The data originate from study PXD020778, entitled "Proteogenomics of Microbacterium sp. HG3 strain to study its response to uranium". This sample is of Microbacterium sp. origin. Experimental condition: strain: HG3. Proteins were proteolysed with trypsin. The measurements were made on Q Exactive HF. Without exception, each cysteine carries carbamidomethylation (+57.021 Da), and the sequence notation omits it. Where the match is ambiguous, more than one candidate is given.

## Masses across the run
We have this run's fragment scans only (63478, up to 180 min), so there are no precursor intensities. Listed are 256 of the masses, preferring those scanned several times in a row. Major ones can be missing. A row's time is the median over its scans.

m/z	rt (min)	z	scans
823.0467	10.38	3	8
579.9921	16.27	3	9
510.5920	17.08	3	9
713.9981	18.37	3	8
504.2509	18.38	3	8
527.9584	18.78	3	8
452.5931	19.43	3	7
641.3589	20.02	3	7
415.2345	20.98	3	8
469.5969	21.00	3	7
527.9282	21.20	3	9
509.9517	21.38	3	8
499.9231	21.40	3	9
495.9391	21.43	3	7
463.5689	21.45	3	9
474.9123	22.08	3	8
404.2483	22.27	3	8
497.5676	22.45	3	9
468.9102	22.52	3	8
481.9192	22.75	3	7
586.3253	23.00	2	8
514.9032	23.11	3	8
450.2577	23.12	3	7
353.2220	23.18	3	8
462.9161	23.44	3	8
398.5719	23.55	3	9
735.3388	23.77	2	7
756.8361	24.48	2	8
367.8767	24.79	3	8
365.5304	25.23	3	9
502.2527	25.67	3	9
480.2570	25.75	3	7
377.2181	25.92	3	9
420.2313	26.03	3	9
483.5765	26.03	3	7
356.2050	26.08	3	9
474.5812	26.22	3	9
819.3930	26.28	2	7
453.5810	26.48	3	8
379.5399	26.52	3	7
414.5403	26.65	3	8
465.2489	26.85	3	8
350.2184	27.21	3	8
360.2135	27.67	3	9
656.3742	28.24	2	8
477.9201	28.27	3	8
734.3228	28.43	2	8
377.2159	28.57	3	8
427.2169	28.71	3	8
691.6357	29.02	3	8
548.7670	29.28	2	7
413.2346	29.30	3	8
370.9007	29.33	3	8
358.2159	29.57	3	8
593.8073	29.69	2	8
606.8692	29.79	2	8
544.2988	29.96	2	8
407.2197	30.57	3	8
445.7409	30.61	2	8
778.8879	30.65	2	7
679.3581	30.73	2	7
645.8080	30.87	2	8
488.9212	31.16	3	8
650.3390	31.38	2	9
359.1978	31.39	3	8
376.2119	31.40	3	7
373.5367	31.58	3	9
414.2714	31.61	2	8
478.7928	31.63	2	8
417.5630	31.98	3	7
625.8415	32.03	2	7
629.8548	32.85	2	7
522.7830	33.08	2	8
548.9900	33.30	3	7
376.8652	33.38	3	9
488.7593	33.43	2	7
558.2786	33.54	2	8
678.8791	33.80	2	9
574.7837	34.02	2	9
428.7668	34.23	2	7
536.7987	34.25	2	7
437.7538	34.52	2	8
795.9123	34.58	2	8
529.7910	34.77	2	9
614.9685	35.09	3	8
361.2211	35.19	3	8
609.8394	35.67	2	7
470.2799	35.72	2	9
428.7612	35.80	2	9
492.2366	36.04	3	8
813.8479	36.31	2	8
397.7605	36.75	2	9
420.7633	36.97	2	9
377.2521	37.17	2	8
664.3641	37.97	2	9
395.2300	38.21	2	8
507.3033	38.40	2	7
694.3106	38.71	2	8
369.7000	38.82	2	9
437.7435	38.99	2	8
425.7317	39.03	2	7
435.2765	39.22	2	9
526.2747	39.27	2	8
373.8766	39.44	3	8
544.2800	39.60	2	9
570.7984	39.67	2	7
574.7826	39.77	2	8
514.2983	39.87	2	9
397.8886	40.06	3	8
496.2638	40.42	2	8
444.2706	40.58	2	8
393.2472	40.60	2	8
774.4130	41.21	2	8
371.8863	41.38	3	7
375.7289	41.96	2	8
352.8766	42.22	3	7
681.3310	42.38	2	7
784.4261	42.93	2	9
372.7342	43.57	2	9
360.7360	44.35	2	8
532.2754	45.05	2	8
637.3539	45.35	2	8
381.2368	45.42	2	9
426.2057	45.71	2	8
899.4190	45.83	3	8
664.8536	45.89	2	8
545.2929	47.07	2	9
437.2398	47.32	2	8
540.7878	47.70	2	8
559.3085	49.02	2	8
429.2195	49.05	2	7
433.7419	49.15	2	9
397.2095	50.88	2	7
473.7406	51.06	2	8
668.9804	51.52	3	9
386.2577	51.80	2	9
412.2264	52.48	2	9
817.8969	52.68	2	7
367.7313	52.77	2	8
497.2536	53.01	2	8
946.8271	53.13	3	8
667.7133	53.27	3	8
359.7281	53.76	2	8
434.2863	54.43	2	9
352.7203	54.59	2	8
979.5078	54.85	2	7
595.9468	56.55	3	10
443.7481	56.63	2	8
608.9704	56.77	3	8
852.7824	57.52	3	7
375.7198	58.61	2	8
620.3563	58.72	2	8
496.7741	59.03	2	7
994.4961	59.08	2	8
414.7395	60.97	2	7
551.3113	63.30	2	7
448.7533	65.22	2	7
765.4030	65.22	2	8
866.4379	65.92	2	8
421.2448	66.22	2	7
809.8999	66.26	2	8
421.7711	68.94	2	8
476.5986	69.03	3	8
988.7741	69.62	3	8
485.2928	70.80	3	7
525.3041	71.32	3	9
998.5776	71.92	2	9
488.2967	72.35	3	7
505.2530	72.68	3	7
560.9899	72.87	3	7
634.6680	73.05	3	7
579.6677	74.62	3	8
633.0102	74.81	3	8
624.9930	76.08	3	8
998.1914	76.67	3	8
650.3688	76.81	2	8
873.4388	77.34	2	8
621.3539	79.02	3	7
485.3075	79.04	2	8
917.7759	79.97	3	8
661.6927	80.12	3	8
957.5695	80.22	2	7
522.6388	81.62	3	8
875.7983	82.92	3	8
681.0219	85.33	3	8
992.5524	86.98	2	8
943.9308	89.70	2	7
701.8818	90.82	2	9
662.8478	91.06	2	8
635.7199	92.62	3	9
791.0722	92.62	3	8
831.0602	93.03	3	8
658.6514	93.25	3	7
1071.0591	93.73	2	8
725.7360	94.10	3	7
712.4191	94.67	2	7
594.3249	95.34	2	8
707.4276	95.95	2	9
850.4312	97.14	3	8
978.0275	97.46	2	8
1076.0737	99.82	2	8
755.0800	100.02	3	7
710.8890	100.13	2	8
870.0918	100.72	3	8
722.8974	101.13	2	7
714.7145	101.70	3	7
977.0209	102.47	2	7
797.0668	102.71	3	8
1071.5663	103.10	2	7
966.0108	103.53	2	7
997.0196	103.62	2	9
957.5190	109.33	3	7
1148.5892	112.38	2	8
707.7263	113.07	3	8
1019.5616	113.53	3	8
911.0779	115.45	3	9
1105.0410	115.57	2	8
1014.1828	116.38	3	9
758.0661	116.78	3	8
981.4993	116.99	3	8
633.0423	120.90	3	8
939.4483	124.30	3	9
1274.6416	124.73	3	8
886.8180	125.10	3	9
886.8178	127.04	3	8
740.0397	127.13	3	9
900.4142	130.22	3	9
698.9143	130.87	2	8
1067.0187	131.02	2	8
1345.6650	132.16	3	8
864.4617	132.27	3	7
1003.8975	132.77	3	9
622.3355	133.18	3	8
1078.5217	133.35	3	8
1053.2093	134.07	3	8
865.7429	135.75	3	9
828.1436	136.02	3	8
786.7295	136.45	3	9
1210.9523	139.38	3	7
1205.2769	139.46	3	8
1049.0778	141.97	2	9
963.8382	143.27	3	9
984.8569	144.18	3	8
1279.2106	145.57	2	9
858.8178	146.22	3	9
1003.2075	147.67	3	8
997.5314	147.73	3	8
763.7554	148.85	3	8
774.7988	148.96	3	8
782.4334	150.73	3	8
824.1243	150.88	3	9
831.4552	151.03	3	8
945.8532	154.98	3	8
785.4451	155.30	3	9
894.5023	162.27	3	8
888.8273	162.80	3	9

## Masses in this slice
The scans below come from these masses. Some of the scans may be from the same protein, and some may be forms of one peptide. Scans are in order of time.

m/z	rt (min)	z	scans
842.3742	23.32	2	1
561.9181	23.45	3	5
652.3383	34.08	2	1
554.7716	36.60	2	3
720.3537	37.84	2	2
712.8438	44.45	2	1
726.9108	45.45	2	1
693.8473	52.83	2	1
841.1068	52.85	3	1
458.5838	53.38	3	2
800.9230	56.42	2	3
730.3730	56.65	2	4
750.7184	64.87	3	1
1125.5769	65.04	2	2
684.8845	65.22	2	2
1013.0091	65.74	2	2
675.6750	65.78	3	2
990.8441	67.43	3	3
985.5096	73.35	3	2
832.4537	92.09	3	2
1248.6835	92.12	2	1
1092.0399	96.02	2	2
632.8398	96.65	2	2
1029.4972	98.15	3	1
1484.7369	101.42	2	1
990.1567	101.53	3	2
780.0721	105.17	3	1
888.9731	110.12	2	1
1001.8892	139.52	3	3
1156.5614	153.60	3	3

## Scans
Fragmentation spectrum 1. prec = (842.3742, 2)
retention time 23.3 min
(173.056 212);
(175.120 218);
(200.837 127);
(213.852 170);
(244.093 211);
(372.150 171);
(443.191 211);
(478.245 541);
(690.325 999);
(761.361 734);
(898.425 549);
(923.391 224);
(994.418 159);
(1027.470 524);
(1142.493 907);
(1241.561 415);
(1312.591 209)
Assignments:
173.056,b2+
175.120,y1+
244.093,b3+
372.150,b4+
443.191,b5+
478.245,y4+
690.325,y6+
761.361,y7+
898.425,y8+
923.391,b9+
994.418,b10+
1027.470,y9+
1142.493,y10+
1241.561,y11+
1312.591,y12+
Peptide call: DGAQAVDEHAPDATMR (prob. 0.99)

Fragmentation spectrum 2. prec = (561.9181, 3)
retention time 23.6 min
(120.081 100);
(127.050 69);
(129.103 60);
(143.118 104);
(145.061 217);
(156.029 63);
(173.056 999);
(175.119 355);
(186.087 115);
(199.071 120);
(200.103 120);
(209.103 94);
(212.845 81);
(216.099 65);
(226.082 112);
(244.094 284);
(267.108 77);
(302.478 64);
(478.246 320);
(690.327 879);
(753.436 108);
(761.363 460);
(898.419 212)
The same neutral mass as scan 1, at another charge and at about the same time. Recurring here: that scan's b2+, b3+, y1+, y4+, y6+, y7+ and y8+.
Assignments:
145.061,a2+
173.056,b2+
175.119,y1+
200.103,int AQ
209.103,int HA
216.099,a3+
226.082,b3-H2O+
244.094,b3+
267.108,int EH
478.246,y4+
690.327,y6+
761.363,y7+
898.419,y8+
Peptide call: DGAQAVDEHAPDATMR (prob. 0.90)

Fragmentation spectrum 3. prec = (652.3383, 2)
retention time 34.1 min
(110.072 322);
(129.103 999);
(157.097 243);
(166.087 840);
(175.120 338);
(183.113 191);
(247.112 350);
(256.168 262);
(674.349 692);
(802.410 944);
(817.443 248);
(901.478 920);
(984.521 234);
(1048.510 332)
Assignments:
129.103,a2+
157.097,b2+
175.120,y1+
247.112,int VM[Oxidation]
256.168,b3+
674.349,y6+
802.410,y7+
901.478,y8+
984.521,y9-CH4SO+
1048.510,y9+
Peptide call: GVVM[Oxidation]VQAEVAER (prob. 0.99)

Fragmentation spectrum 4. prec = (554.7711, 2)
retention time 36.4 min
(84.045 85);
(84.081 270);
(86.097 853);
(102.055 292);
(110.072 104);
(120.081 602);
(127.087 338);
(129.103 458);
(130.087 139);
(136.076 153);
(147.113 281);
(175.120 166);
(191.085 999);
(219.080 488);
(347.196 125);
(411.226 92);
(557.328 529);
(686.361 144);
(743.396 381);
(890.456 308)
Assignments:
84.045,imm E-H2O
84.081,imm K-NH3
86.097,imm L/I
102.055,imm E
120.081,imm F
129.103,y1-H2O+
130.087,y1-NH3+
147.113,y1+
191.085,a2+
219.080,b2+
347.196,y3+
411.226,int EPLA
557.328,y5+
686.361,y6+
743.396,y7+
890.456,y8+
Peptide call: M[Oxidation]AFGEPLAEK (prob. 0.99)

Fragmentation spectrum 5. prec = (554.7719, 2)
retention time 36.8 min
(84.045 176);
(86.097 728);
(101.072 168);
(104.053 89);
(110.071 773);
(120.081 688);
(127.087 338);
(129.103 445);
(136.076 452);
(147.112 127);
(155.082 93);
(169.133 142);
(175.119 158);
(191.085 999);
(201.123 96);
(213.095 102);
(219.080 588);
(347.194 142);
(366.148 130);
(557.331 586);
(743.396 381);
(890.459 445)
Same precursor as scan 4 and at about the same time. The peaks in common include that scan's b2+, y1+, y3+, y5+, y7+ and y8+.
Assignments:
84.045,imm E-H2O
86.097,imm L/I
104.053,imm M
120.081,imm F
129.103,y1-H2O+
147.112,y1+
155.082,b2-CH4SO+
191.085,a2+
219.080,b2+
347.194,y3+
366.148,b3+
557.331,y5+
743.396,y7+
890.459,y8+
Peptide call: M[Oxidation]AFGEPLAEK (prob. 0.99)

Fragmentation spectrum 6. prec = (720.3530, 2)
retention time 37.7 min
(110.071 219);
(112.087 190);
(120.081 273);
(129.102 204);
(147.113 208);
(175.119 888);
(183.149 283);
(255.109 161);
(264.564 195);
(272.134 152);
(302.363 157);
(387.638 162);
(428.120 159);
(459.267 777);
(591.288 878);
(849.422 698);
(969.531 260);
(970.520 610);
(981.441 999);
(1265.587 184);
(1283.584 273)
Assignments:
112.087,imm R-NH3
120.081,imm F
175.119,y1+
272.134,y2-NH3+
459.267,y4+
591.288,b5+
849.422,y8+
981.441,b9+
1265.587,b12+
Peptide call: RFATDAGFDVANR (prob. 0.90)

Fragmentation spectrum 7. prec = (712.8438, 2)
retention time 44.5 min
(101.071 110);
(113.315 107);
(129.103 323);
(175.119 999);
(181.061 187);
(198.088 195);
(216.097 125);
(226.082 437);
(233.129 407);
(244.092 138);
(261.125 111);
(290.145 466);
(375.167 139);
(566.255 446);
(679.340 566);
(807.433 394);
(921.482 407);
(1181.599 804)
Assignments:
101.071,a1+
175.119,y1+
216.097,a2+
226.082,b2-H2O+
233.129,int PY-CO
244.092,b2+
261.125,int PY
290.145,y2+
375.167,int PYN
566.255,y4+
679.340,y5+
807.433,y6+
921.482,y7+
1181.599,y9+
Peptide call: QDPYNKLFEDR (prob. 0.99)

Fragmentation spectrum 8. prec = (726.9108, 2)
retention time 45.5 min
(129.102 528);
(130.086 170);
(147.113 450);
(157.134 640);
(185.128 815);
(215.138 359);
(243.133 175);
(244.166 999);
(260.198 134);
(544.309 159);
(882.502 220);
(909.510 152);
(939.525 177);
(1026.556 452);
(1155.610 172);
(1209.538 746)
Assignments:
129.102,y1-H2O+
130.086,y1-NH3+
147.113,y1+
157.134,a2+
185.128,b2+
215.138,int IE-CO
243.133,int IE
244.166,y2+
544.309,y5+
882.502,y8+
909.510,b9+
939.525,y9+
1026.556,y10+
1155.610,y11+
Peptide call: AIIESGPLQAQTPK (prob. 0.90)

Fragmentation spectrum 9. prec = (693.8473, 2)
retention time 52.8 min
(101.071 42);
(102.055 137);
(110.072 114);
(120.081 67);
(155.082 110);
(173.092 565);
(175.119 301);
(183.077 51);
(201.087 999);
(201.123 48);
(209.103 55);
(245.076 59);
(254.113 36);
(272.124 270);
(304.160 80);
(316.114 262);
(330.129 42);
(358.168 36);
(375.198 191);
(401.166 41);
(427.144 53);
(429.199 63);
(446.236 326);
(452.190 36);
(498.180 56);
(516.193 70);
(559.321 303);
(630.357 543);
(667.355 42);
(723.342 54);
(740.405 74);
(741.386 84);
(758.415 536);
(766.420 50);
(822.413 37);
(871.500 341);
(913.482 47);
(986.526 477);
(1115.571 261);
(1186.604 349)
Assignments:
101.071,imm Q
102.055,imm E
173.092,a2+
175.119,y1+
183.077,b2-H2O+
201.087,b2+
245.076,int ED
254.113,b3-H2O+
272.124,b3+
304.160,y2+
316.114,int AED
330.129,int EAE
358.168,y3-NH3+
375.198,y3+
401.166,b4+
429.199,int AEDL
446.236,y4+
498.180,b5-H2O+
516.193,b5+
559.321,y5+
630.357,y6+
740.405,y7-H2O+
741.386,y7-NH3+
758.415,y7+
871.500,y8+
986.526,y9+
1115.571,y10+
1186.604,y11+
Peptide call: AEAEDLQALAAER (prob. 0.99)
Probable co-eluting peptide: HANEISAVTNQFVNSYKR (3+), giving b2+ 209.103, b4+ 452.190, y5+ 667.355, b7+ 723.342, y6+ 766.420, b8+ 822.413, y7+ 913.482

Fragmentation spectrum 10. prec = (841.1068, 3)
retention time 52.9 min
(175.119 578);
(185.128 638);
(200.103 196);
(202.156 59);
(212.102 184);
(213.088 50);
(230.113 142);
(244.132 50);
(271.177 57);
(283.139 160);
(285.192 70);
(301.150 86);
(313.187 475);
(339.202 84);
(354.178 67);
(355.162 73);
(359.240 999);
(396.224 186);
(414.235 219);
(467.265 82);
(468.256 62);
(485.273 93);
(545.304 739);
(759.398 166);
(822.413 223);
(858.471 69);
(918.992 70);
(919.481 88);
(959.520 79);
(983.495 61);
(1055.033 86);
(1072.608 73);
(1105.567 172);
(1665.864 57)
Assignments:
175.119,y1+
185.128,b2+
200.103,int AQ
212.102,int QT-H2O
230.113,int QT
271.177,y2-NH3+
283.139,int AQT-H2O
285.192,a3+
301.150,int AQT
313.187,b3+
359.240,y3+
396.224,b4-H2O+
414.235,b4+
467.265,b5-H2O+
485.273,b5+
545.304,y5+
759.398,y7+
822.413,b8+
858.471,y8+
918.992,y17++
959.520,y9+
983.495,y18++
1072.608,y10+
Peptide call: LAQTAAEHGVEADRLTVVDADALR (prob. 0.99)

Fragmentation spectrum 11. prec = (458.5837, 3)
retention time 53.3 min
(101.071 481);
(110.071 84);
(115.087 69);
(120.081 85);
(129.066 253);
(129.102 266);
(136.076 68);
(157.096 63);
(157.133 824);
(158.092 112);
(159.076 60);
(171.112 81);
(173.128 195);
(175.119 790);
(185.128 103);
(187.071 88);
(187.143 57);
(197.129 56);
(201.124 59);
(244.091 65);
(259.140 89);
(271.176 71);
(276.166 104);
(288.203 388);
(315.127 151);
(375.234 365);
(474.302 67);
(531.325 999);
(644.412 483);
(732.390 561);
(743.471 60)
Assignments:
101.071,a2+
129.066,b2+
129.102,int GV-CO
157.096,int GV
158.092,y1-NH3+
159.076,int AD-CO
171.112,int IG
173.128,int TV-CO
175.119,y1+
187.071,int AD
201.124,int TV
244.091,b3+
259.140,y2-NH3+
276.166,y2+
315.127,b4+
375.234,y3+
474.302,y4+
531.325,y5+
644.412,y6+
743.471,y7+
Peptide call: GADAQSTVIGVVTR (prob. 0.99)

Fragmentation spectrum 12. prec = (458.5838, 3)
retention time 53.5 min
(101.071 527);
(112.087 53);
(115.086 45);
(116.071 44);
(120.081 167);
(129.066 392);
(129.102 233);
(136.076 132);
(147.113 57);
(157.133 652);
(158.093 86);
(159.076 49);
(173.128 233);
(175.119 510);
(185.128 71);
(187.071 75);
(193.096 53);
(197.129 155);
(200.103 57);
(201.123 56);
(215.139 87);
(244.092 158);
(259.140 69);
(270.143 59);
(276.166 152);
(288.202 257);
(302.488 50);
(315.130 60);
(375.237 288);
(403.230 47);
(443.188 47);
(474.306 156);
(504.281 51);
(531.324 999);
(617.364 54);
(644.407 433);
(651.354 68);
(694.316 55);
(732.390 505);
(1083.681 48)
Same precursor as scan 11 and at about the same time. Shared peaks include that scan's b3+, b4+, y1+, y2+, y3+, y4+, y5+ and y6+.
Assignments:
101.071,a2+
112.087,imm R-NH3
129.066,b2+
158.093,y1-NH3+
159.076,int AD-CO
173.128,int TV-CO
175.119,y1+
187.071,int AD
200.103,int AQ
201.123,int TV
244.092,b3+
259.140,y2-NH3+
276.166,y2+
315.130,b4+
375.237,y3+
443.188,b5+
474.306,y4+
531.324,y5+
644.407,y6+
Peptide call: GADAQSTVIGVVTR (prob. 0.99)

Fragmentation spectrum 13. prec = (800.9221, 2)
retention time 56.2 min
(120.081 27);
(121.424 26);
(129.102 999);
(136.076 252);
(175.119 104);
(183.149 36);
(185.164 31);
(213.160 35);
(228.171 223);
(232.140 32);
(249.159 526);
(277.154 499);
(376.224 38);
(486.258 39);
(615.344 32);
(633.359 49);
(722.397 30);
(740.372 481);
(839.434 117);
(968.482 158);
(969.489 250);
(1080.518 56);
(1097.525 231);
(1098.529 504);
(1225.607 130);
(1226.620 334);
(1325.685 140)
Assignments:
120.081,imm F
136.076,imm Y
175.119,y1+
228.171,int VK
232.140,y2+
249.159,a2+
277.154,b2+
376.224,b3+
486.258,int VKEE
615.344,b5-H2O+
633.359,b5+
740.372,y6+
839.434,y7+
968.482,y8+
1097.525,y9+
Peptide call: LYVKEEVPFYTGR (prob. 0.99)

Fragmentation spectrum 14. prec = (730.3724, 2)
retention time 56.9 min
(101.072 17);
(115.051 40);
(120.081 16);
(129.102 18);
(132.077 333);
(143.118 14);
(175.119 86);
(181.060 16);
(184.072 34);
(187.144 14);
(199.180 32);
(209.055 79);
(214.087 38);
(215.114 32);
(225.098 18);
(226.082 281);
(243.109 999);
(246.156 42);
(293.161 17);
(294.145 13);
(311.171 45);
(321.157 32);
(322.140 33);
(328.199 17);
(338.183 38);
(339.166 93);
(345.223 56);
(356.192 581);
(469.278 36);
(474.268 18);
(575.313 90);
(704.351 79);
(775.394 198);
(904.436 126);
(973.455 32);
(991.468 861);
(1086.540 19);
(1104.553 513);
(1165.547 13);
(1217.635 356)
Assignments:
101.072,imm Q
175.119,y1+
215.114,a2+
225.098,b2-H2O+
226.082,b2-NH3+
243.109,b2+
246.156,y2+
328.199,a3+
338.183,b3-H2O+
339.166,b3-NH3+
345.223,y3+
356.192,b3+
469.278,b4+
474.268,y4+
575.313,y5+
704.351,y6+
775.394,y7+
904.436,y8+
973.455,y9-H2O+
991.468,y9+
1086.540,y10-H2O+
1104.553,y10+
1217.635,y11+
Peptide call: NQLISEAETEVAR (prob. 0.99)

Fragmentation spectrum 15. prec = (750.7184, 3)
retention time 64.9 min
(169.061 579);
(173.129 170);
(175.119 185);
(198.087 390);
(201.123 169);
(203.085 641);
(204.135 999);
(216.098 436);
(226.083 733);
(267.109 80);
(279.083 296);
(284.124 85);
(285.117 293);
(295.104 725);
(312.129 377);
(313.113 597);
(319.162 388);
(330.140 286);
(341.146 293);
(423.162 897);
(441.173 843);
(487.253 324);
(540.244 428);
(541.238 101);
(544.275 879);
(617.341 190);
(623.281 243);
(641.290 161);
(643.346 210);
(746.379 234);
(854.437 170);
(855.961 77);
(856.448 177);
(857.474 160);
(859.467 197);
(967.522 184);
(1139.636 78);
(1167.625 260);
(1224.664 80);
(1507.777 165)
Assignments:
169.061,b2+
173.129,int VT-CO
198.087,a3+
201.123,int VT
204.135,y2+
216.098,int SQ
226.083,b3+
284.124,int PAD
295.104,b4-H2O+
313.113,b4+
319.162,y3+
341.146,int GPAD
423.162,b5-H2O+
441.173,b5+
487.253,y5+
540.244,b6+
544.275,y6+
623.281,b7-H2O+
641.290,b7+
643.346,y7+
855.961,y17++
857.474,y9+
Peptide call: AN[Ammonia-loss]GSQVTVGVRPEDITVGPADGK (prob. 0.70); or something unlisted (prob. 0.30)

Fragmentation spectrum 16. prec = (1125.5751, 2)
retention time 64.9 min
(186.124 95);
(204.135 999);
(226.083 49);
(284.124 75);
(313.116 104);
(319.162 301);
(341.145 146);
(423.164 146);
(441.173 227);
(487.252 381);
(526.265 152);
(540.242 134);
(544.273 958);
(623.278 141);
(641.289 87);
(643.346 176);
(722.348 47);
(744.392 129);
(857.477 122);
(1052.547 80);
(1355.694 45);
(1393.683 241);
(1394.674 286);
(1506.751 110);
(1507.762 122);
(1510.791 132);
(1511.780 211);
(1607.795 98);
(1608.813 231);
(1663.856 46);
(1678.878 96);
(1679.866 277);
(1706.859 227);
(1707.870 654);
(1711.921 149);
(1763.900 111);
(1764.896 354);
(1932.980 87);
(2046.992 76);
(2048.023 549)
Assignments:
186.124,y2-H2O+
204.135,y2+
226.083,b3+
284.124,int PAD
313.116,b4+
319.162,y3+
341.145,int GPAD
423.164,b5-H2O+
441.173,b5+
487.252,y5+
526.265,y6-H2O+
540.242,b6+
544.273,y6+
623.278,b7-H2O+
641.289,b7+
643.346,y7+
722.348,b8-H2O+
744.392,y8+
857.477,y9+
1052.547,b11+
1393.683,b14+
1394.674,b14+ M+1
1506.751,b15+
1507.762,b15+ M+1
1510.791,y15+
1607.795,b16+
1678.878,a17+
1706.859,b17+
1763.900,b18+
2046.992,b21+
Peptide call: AN[Ammonia-loss]GSQVTVGVRPEDITVGPADGK (prob. 0.70); or something unlisted (prob. 0.30)

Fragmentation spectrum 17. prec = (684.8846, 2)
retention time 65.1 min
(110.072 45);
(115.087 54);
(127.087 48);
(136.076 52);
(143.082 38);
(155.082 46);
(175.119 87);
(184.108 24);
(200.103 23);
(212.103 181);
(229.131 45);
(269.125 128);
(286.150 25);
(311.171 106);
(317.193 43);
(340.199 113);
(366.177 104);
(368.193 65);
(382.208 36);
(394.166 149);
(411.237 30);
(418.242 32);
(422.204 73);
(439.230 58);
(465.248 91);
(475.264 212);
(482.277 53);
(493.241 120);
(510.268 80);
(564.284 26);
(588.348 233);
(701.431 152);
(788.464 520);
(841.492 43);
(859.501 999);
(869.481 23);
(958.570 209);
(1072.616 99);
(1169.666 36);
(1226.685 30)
Assignments:
115.087,a2+
127.087,int GP-CO
143.082,b2+
155.082,int GP
175.119,y1+
184.108,int PN-CO
200.103,b3+
212.103,int PN
229.131,y2-NH3+
269.125,int GPN
311.171,int PNV
317.193,y3+
368.193,int GPNV
382.208,int PNVA
418.242,y4+
475.264,y5+
482.277,a6+
493.241,b6-NH3+
510.268,b6+
564.284,b7-NH3+
588.348,y6+
701.431,y7+
788.464,y8+
841.492,y9-H2O+
859.501,y9+
958.570,y10+
1072.616,y11+
1169.666,y12+
1226.685,y13+
Peptide call: AAGPNVASIIGTAAR (prob. 0.99)

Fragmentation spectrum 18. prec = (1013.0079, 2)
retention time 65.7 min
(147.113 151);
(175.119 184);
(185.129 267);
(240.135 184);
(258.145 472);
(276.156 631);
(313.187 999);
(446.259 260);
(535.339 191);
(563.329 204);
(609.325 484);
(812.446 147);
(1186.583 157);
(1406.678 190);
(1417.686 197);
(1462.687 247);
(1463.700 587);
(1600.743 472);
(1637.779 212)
Assignments:
147.113,y1+
185.129,b2+
258.145,y2-H2O+
276.156,y2+
313.187,b3+
446.259,y4+
535.339,a5+
563.329,b5+
609.325,y5+
1462.687,y13+
Peptide call: ALQLHGGYGYLQDYGIEK (prob. 0.90)

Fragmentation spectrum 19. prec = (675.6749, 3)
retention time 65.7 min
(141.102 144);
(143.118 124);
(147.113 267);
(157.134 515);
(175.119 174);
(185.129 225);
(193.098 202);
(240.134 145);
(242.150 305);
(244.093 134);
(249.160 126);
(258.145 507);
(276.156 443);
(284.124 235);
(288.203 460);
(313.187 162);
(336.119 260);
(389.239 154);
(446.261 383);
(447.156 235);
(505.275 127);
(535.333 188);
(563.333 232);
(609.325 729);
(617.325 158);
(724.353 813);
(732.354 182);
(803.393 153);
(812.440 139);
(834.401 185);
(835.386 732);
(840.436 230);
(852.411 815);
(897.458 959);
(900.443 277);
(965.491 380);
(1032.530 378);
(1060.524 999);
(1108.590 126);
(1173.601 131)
Same neutral mass as scan 18, in a different charge state and at about the same time. Recurring here: that scan's b2+, b3+, b5+, y1+, y2+, y4+ and y5+.
Assignments:
147.113,y1+
157.134,a2+
185.129,b2+
242.150,int LQ
244.093,int QD
258.145,y2-H2O+
276.156,y2+
313.187,b3+
336.119,int DYG
389.239,y3+
446.261,y4+
535.333,a5+
563.333,b5+
609.325,y5+
724.353,y6+
812.440,a8+
834.401,y7-H2O+
835.386,y7-NH3+
840.436,b8+
852.411,y7+
897.458,b9+
965.491,y8+
1032.530,a10+
1060.524,b10+
1173.601,b11+
Peptide call: ALQLHGGYGYLQDYGIEK (prob. 0.99)

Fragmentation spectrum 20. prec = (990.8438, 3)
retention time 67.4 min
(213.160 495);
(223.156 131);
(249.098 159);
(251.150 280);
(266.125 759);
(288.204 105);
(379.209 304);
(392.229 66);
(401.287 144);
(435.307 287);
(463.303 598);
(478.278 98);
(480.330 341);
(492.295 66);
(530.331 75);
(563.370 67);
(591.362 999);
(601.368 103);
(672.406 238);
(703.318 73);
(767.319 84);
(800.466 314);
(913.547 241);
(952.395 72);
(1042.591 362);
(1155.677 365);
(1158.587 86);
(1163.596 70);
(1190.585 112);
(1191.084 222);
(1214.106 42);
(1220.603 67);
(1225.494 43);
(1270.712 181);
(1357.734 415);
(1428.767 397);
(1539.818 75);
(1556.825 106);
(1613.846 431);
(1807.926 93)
Assignments:
213.160,b2+
223.156,int IH-CO
251.150,int IH
266.125,int HQ
288.204,y2+
379.209,int IHQ
401.287,y3+
435.307,a4+
463.303,b4+
492.295,int LIHQ
530.331,y4+
563.370,a5+
591.362,b5+
601.368,y5+
672.406,y6+
800.466,y7+
913.547,y8+
1042.591,y9+
1155.677,y10+
1158.587,y23-CH4SO++
1163.596,b11+
1190.585,y23++
1191.084,y23++ M+1
1220.603,b12+
1270.712,y11+
1357.734,y12+
1428.767,y13+
1539.818,y14-NH3+
1556.825,y14+
1613.846,y15+
1807.926,y17+
Peptide call: VLIHQPAM[Oxidation]GEAGHGQASDIEIQAAEILR (prob. 0.99)

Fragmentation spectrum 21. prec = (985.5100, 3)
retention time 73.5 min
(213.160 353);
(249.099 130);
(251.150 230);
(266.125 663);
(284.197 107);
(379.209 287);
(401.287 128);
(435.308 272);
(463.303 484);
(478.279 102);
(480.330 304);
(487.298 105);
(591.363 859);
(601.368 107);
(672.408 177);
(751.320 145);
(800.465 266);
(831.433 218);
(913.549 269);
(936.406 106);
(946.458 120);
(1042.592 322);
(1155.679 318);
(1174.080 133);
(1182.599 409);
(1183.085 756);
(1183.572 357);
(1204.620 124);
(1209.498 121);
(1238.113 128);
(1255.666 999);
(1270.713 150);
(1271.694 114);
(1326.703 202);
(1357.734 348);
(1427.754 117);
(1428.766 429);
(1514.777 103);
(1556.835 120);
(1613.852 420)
Relative to scan 20, the neutral mass is about 16.00 Da lighter. The peaks in common include that scan's y8+, y9+, y10+, y11+, y12+, y13+, y14+ and y15+. Moved by the same mass, divided by the ion's charge: scan 20's b12+ to 1204.620, y23++ to 1182.599.
Assignments:
213.160,b2+
251.150,int IH
266.125,int HQ
379.209,int IHQ
401.287,y3+
435.308,a4+
463.303,b4+
591.363,b5+
601.368,y5+
672.408,y6+
800.465,y7+
913.549,y8+
1042.592,y9+
1155.679,y10+
1174.080,y23-NH3++
1182.599,y23++
1204.620,b12+
1238.113,y24-NH3++
1270.713,y11+
1357.734,y12+
1428.766,y13+
1556.835,y14+
1613.852,y15+
Peptide call: VLIHQPAMGEAGHGQASDIEIQAAEILR (prob. 0.99)

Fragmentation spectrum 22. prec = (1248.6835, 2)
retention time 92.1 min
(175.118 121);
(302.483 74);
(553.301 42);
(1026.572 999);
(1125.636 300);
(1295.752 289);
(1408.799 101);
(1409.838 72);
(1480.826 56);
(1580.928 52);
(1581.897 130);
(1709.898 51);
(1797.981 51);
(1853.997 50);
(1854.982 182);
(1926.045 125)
Assignments:
175.118,y1+
553.301,b6-H2O+
1026.572,y10+
1125.636,y11+
1295.752,y13+
1580.928,y16+
1853.997,y19+
Peptide call: AVAESLAGSETALGIVPQGTGNLLAR via the M+1 peak (prob. 0.60); or something unlisted (prob. 0.40)

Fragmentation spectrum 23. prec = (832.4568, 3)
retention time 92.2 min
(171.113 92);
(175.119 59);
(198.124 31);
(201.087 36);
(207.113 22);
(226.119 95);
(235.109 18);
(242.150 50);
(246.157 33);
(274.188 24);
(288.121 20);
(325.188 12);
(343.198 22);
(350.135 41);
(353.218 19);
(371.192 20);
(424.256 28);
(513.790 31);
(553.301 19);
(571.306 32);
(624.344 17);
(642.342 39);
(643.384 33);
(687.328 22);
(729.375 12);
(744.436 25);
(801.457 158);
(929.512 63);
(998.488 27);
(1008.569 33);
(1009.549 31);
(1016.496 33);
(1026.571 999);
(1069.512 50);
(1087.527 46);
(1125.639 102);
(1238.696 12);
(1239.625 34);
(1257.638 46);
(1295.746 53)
Assignments:
171.113,b2+
175.119,y1+
198.124,int PQ-CO
201.087,int AE
226.119,int PQ
242.150,b3+
246.157,y2+
288.121,int AES
325.188,int VPQ
343.198,a4+
371.192,b4+
513.790,y10++
553.301,b6-H2O+
571.306,b6+
642.342,b7+
643.384,y6+
744.436,y7+
801.457,y8+
929.512,y9+
998.488,b11-H2O+
1008.569,y10-H2O+
1009.549,y10-NH3+
1016.496,b11+
1026.571,y10+
1069.512,b12-H2O+
1087.527,b12+
1125.639,y11+
1239.625,b14-H2O+
1257.638,b14+
1295.746,y13+
Peptide call: AVAESLAGSETALGIVPQGTGNLLAR (prob. 0.99)

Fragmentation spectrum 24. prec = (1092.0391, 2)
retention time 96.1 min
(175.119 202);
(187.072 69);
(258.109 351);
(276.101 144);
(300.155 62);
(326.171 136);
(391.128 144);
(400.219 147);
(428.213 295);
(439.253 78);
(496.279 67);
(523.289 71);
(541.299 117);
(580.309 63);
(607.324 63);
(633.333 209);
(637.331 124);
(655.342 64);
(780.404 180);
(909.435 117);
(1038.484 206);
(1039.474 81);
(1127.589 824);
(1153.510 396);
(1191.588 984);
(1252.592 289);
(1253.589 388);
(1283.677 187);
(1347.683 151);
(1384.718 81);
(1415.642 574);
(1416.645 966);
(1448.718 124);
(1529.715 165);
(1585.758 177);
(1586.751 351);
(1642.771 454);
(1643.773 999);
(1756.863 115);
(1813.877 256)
Assignments:
175.119,y1+
187.072,int GE
258.109,b3+
300.155,int GEL
400.219,a5+
428.213,b5+
523.289,b6-H2O+
541.299,b6+
580.309,b7-H2O+
633.333,y7+
637.331,b8-H2O+
655.342,b8+
780.404,y8+
909.435,y9+
1038.484,y10+
1127.589,b12-H2O+
1153.510,y11+
1252.592,y12+
1253.589,y12+ M+1
1415.642,y13+
1416.645,y13+ M+1
1585.758,y15+
1642.771,y16+
Peptide call: AGELGLGGIYVDEEFGGSGLSR (prob. 0.99)
Probable co-eluting peptide: VVM[Oxidation]QDFTGVPCIVDLATM[Oxidation]R (2+), giving y5+ 607.324, y10+ 1191.588, y12+ 1347.683, y13+ 1448.718

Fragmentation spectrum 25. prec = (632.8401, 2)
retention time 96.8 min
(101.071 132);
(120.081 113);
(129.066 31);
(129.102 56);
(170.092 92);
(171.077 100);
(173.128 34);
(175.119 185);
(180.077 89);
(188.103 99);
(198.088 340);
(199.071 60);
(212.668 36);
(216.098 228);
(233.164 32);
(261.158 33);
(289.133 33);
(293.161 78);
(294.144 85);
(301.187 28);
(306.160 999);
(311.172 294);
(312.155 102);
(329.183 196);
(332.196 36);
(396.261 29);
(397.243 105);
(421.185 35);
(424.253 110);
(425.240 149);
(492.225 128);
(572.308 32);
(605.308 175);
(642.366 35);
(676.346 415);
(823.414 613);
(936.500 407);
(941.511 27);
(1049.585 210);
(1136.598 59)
Assignments:
101.071,a1+
120.081,imm F
175.119,y1+
188.103,a2+
198.088,b2-H2O+
199.071,b2-NH3+
216.098,b2+
233.164,int LF-CO
261.158,int LF
289.133,y2-NH3+
301.187,a3+
306.160,y2+
311.172,b3-H2O+
312.155,b3-NH3+
329.183,b3+
332.196,int LFA
421.185,y3+
424.253,b4-H2O+
425.240,b4-NH3+
492.225,y4+
572.308,b5-NH3+
605.308,y5+
642.366,b6-H2O+
676.346,y6+
823.414,y7+
936.500,y8+
941.511,b9-H2O+
1049.585,y9+
Peptide call: QSILFAIADMR (prob. 0.99)

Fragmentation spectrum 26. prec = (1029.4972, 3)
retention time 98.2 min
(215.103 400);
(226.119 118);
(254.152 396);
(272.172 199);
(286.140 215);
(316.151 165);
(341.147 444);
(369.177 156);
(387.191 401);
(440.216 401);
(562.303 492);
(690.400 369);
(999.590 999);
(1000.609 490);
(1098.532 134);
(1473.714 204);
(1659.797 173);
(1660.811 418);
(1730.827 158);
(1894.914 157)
Assignments:
215.103,int VD
254.152,b3-H2O+
286.140,int VDA
316.151,int TVD
369.177,b4-H2O+
387.191,b4+
440.216,b5-H2O+
562.303,y4+
690.400,y5+
999.590,y8+
1473.714,y12+
1659.797,y13+
1730.827,y14+
Peptide call: ATVDAYDGSVTLYAWDDEDPVLKTWQK (prob. 0.90)

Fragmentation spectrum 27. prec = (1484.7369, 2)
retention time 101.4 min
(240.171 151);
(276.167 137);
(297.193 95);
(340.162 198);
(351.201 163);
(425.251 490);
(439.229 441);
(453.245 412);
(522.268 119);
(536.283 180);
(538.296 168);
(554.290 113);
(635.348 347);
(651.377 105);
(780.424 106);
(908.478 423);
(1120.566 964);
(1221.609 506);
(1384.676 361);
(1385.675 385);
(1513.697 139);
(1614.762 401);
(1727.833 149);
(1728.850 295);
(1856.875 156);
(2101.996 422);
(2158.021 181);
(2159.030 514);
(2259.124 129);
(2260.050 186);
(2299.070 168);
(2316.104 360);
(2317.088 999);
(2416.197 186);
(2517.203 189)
Assignments:
276.167,y2+
340.162,b5+
425.251,a6+
439.229,y3+
453.245,b6+
536.283,b7-H2O+
538.296,y4+
554.290,b7+
635.348,b8-H2O+
651.377,y5+
780.424,y6+
908.478,y7+
1120.566,y9+
1221.609,y10+
1384.676,y11+
1385.675,y11+ M+1
1513.697,y12+
1614.762,y13+
1727.833,y14+
1728.850,y14+ M+1
1856.875,y15+
2158.021,y18+
2259.124,y19+
2299.070,y20-NH3+
2316.104,y20+
Peptide call: AGGPGITVGTGPFELTEYTPDQEIVYTR (prob. 0.99)

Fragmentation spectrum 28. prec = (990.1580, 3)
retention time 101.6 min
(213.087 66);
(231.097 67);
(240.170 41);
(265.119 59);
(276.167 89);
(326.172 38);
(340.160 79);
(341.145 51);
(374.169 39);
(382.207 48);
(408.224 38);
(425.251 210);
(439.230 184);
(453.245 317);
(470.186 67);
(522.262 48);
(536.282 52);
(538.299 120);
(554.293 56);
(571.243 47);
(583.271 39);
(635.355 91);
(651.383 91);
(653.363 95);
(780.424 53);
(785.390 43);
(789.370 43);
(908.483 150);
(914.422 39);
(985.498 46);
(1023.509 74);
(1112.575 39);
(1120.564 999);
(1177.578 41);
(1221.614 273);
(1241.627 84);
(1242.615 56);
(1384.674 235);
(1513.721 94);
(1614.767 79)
The same neutral mass as scan 27, at another charge and at about the same time. Shared peaks include that scan's y5+, y6+, y7+, y9+, y10+, y11+, y12+ and y13+.
Assignments:
213.087,int PD
231.097,int TE
265.119,int YT
276.167,y2+
340.160,b5+
341.145,int PDQ
374.169,int PFE
382.207,y6-NH3++
425.251,a6+
439.230,y3+
453.245,b6+
470.186,int PDQE
536.282,b7-H2O+
538.299,y4+
554.293,b7+
583.271,int PDQEI
635.355,b8-H2O+
651.383,y5+
653.363,b8+
780.424,y6+
908.483,y7+
1023.509,y8+
1112.575,b13+
1120.564,y9+
1221.614,y10+
1241.627,b14+
1384.674,y11+
1513.721,y12+
1614.767,y13+
Peptide call: AGGPGITVGTGPFELTEYTPDQEIVYTR (prob. 0.99)

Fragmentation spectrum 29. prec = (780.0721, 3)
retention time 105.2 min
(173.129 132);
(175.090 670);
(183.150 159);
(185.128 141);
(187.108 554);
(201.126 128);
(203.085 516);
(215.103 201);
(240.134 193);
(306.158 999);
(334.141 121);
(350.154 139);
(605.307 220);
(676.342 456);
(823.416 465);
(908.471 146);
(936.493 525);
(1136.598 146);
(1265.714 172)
Compared with scan 25, the neutral mass is about 1073.53 Da heavier. Recurring here: that scan's y2+, y5+, y6+, y7+ and y8+.
Assignments:
175.090,a2+
185.128,int LA
203.085,b2+
306.158,y2+
334.141,int FGE
350.154,b3+
605.307,y5+
676.342,y6+
823.416,y7+
936.493,y8+
1136.598,y10+
Peptide call: MAFGEPLAEKQSILFAIADMR (prob. 0.90)

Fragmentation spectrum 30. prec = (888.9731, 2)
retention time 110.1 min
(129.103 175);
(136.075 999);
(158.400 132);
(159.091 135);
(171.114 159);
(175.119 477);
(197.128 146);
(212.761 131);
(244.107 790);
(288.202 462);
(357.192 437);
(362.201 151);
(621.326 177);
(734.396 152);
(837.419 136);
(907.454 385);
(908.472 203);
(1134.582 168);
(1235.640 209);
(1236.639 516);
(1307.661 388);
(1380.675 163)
Assignments:
159.091,imm W
171.114,int GI
175.119,y1+
244.107,b2+
288.202,y2+
357.192,b3+
907.454,y9+
1134.582,y12+
1235.640,y13+
1236.639,y13+ M+1
Peptide call: WGILATGGIAGAFASDLR via the M+1 peak (prob. 0.90)

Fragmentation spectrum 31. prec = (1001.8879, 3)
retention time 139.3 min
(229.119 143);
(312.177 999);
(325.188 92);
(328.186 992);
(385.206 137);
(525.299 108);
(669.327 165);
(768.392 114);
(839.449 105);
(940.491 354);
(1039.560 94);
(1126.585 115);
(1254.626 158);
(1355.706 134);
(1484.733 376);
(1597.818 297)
Assignments:
229.119,int VE
312.177,y2+
325.188,int GPGL
328.186,b3+
385.206,int VEVG
525.299,int PGLGSL
669.327,y5+
768.392,y6+
839.449,y7+
940.491,y8+
1039.560,y9+
1126.585,y10+
1254.626,y12+
1355.706,y13+
1484.733,y14+
1597.818,y15+
Peptide call: VVEVGPGLGSLTLAILETGASVTAVEIDHR (prob. 0.90)

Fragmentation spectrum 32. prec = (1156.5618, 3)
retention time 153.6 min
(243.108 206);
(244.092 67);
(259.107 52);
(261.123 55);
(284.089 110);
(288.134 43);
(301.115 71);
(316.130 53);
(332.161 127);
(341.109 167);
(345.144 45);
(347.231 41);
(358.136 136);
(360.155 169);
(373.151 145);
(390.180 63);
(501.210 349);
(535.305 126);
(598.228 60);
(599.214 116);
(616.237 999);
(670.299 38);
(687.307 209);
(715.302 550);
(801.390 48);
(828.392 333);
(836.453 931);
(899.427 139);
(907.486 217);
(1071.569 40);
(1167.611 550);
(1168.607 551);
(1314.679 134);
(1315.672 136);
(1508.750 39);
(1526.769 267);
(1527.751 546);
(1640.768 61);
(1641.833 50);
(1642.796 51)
Assignments:
243.108,int GGQ
244.092,int QD
259.107,b2+
261.123,int PY
288.134,a3+
301.115,int GQD
316.130,b3+
332.161,int PYA
345.144,int TEN
347.231,y3+
358.136,int GGQD
360.155,int PDF
373.151,b4+
390.180,int FGGQ
501.210,b5+
535.305,y5+
598.228,b6-H2O+
599.214,b6-NH3+
616.237,b6+
687.307,a7+
715.302,b7+
828.392,b8+
836.453,y8+
899.427,b9+
907.486,y9+
1167.611,y11+
1168.607,y11+ M+1
1314.679,y12+
1315.672,y12+ M+1
1508.750,y14-H2O+
1526.769,y14+
Peptide call: [Gln->pyro-Glu]-QFGGQDVLAELGTATENLNPDFPYAPGFSTLSK (prob. 0.99)

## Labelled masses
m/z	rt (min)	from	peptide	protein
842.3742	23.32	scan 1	DGAQAVDEHAPDATMR	Acyl-CoA dehydrogenase family protein (A0AAJ6AML4)
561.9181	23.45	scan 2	DGAQAVDEHAPDATMR	Acyl-CoA dehydrogenase family protein (A0AAJ6AML4)
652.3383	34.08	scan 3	GVVM[Oxidation]VQAEVAER	rsmA
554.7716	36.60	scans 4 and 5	M[Oxidation]AFGEPLAEK	Acyl-CoA dehydrogenase family protein (A0AAJ6AML4)
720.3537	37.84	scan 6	RFATDAGFDVANR	Acyl-CoA dehydrogenase family protein (A0AAJ6AML4)
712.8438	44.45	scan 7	QDPYNKLFEDR	ATP-dependent Clp protease proteolytic subunit (A0ACD4BAA0)
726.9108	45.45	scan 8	AIIESGPLQAQTPK	-
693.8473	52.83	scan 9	AEAEDLQALAAER	Gfo/Idh/MocA family oxidoreductase (A0ACD4B366)
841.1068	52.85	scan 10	LAQTAAEHGVEADRLTVVDADALR	rsmA
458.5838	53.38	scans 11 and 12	GADAQSTVIGVVTR	-
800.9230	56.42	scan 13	LYVKEEVPFYTGR	-
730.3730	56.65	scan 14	NQLISEAETEVAR	-
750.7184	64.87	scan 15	AN[Ammonia-loss]GSQVTVGVRPEDITVGPADGK (uncertain)	-
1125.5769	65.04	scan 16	AN[Ammonia-loss]GSQVTVGVRPEDITVGPADGK (uncertain)	-
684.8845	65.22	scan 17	AAGPNVASIIGTAAR	Gfo/Idh/MocA family oxidoreductase (A0ACD4B366)
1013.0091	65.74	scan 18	ALQLHGGYGYLQDYGIEK	Acyl-CoA dehydrogenase family protein (A0AAJ6AML4)
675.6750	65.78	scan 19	ALQLHGGYGYLQDYGIEK	Acyl-CoA dehydrogenase family protein (A0AAJ6AML4)
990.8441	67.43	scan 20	VLIHQPAM[Oxidation]GEAGHGQASDIEIQAAEILR	ATP-dependent Clp protease proteolytic subunit (A0ACD4BAA0)
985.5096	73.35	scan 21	VLIHQPAMGEAGHGQASDIEIQAAEILR	ATP-dependent Clp protease proteolytic subunit (A0ACD4BAA0)
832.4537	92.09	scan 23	AVAESLAGSETALGIVPQGTGNLLAR	Sphingosine kinase (A0A4Y4B5I1)
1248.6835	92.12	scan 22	AVAESLAGSETALGIVPQGTGNLLAR via the M+1 peak (uncertain)	Sphingosine kinase (A0A4Y4B5I1), if the peptide is right
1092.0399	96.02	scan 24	AGELGLGGIYVDEEFGGSGLSR	Acyl-CoA dehydrogenase family protein (A0AAJ6AML4)
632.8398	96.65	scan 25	QSILFAIADMR	Acyl-CoA dehydrogenase family protein (A0AAJ6AML4)
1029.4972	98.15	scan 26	ATVDAYDGSVTLYAWDDEDPVLKTWQK	-
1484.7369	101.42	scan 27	AGGPGITVGTGPFELTEYTPDQEIVYTR	-
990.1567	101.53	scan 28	AGGPGITVGTGPFELTEYTPDQEIVYTR	-
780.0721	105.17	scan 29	MAFGEPLAEKQSILFAIADMR	Acyl-CoA dehydrogenase family protein (A0AAJ6AML4)
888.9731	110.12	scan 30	WGILATGGIAGAFASDLR via the M+1 peak	Gfo/Idh/MocA family oxidoreductase (A0ACD4B366)
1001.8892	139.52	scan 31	VVEVGPGLGSLTLAILETGASVTAVEIDHR	rsmA
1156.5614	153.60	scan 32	[Gln->pyro-Glu]-QFGGQDVLAELGTATENLNPDFPYAPGFSTLSK	-

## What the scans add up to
- Scans 1, 2, 4, 5, 6, 18, 19, 24, 25 and 29: 7 peptides of Acyl-CoA dehydrogenase family protein (PWF71_15120, A0AAJ6AML4, Microbacterium maritypicum). These scans cover residues 49-70, 271-291, 303-318 and 324-354 of its 401 residues.
- Scans 3, 10 and 31: 3 peptides of Ribosomal RNA small subunit methyltransferase A (rsmA, A0AAD3X447, Microbacterium maritypicum). These scans cover residues 52-81, 86-109 and 146-157 of its 293 residues.
- Scans 7, 20 and 21: 2 peptides of ATP-dependent Clp protease proteolytic subunit (NMQ05_07520, A0ACD4BAA0, Microbacterium maritypicum). These scans cover residues 33-43 and 135-162 of its 213 residues.
- Scans 9, 17 and 30: 3 peptides of Gfo/Idh/MocA family oxidoreductase (NMQ05_12830, A0ACD4B366, Microbacterium maritypicum). These scans cover residues 6-23, 102-114 and 230-244 of its 328 residues.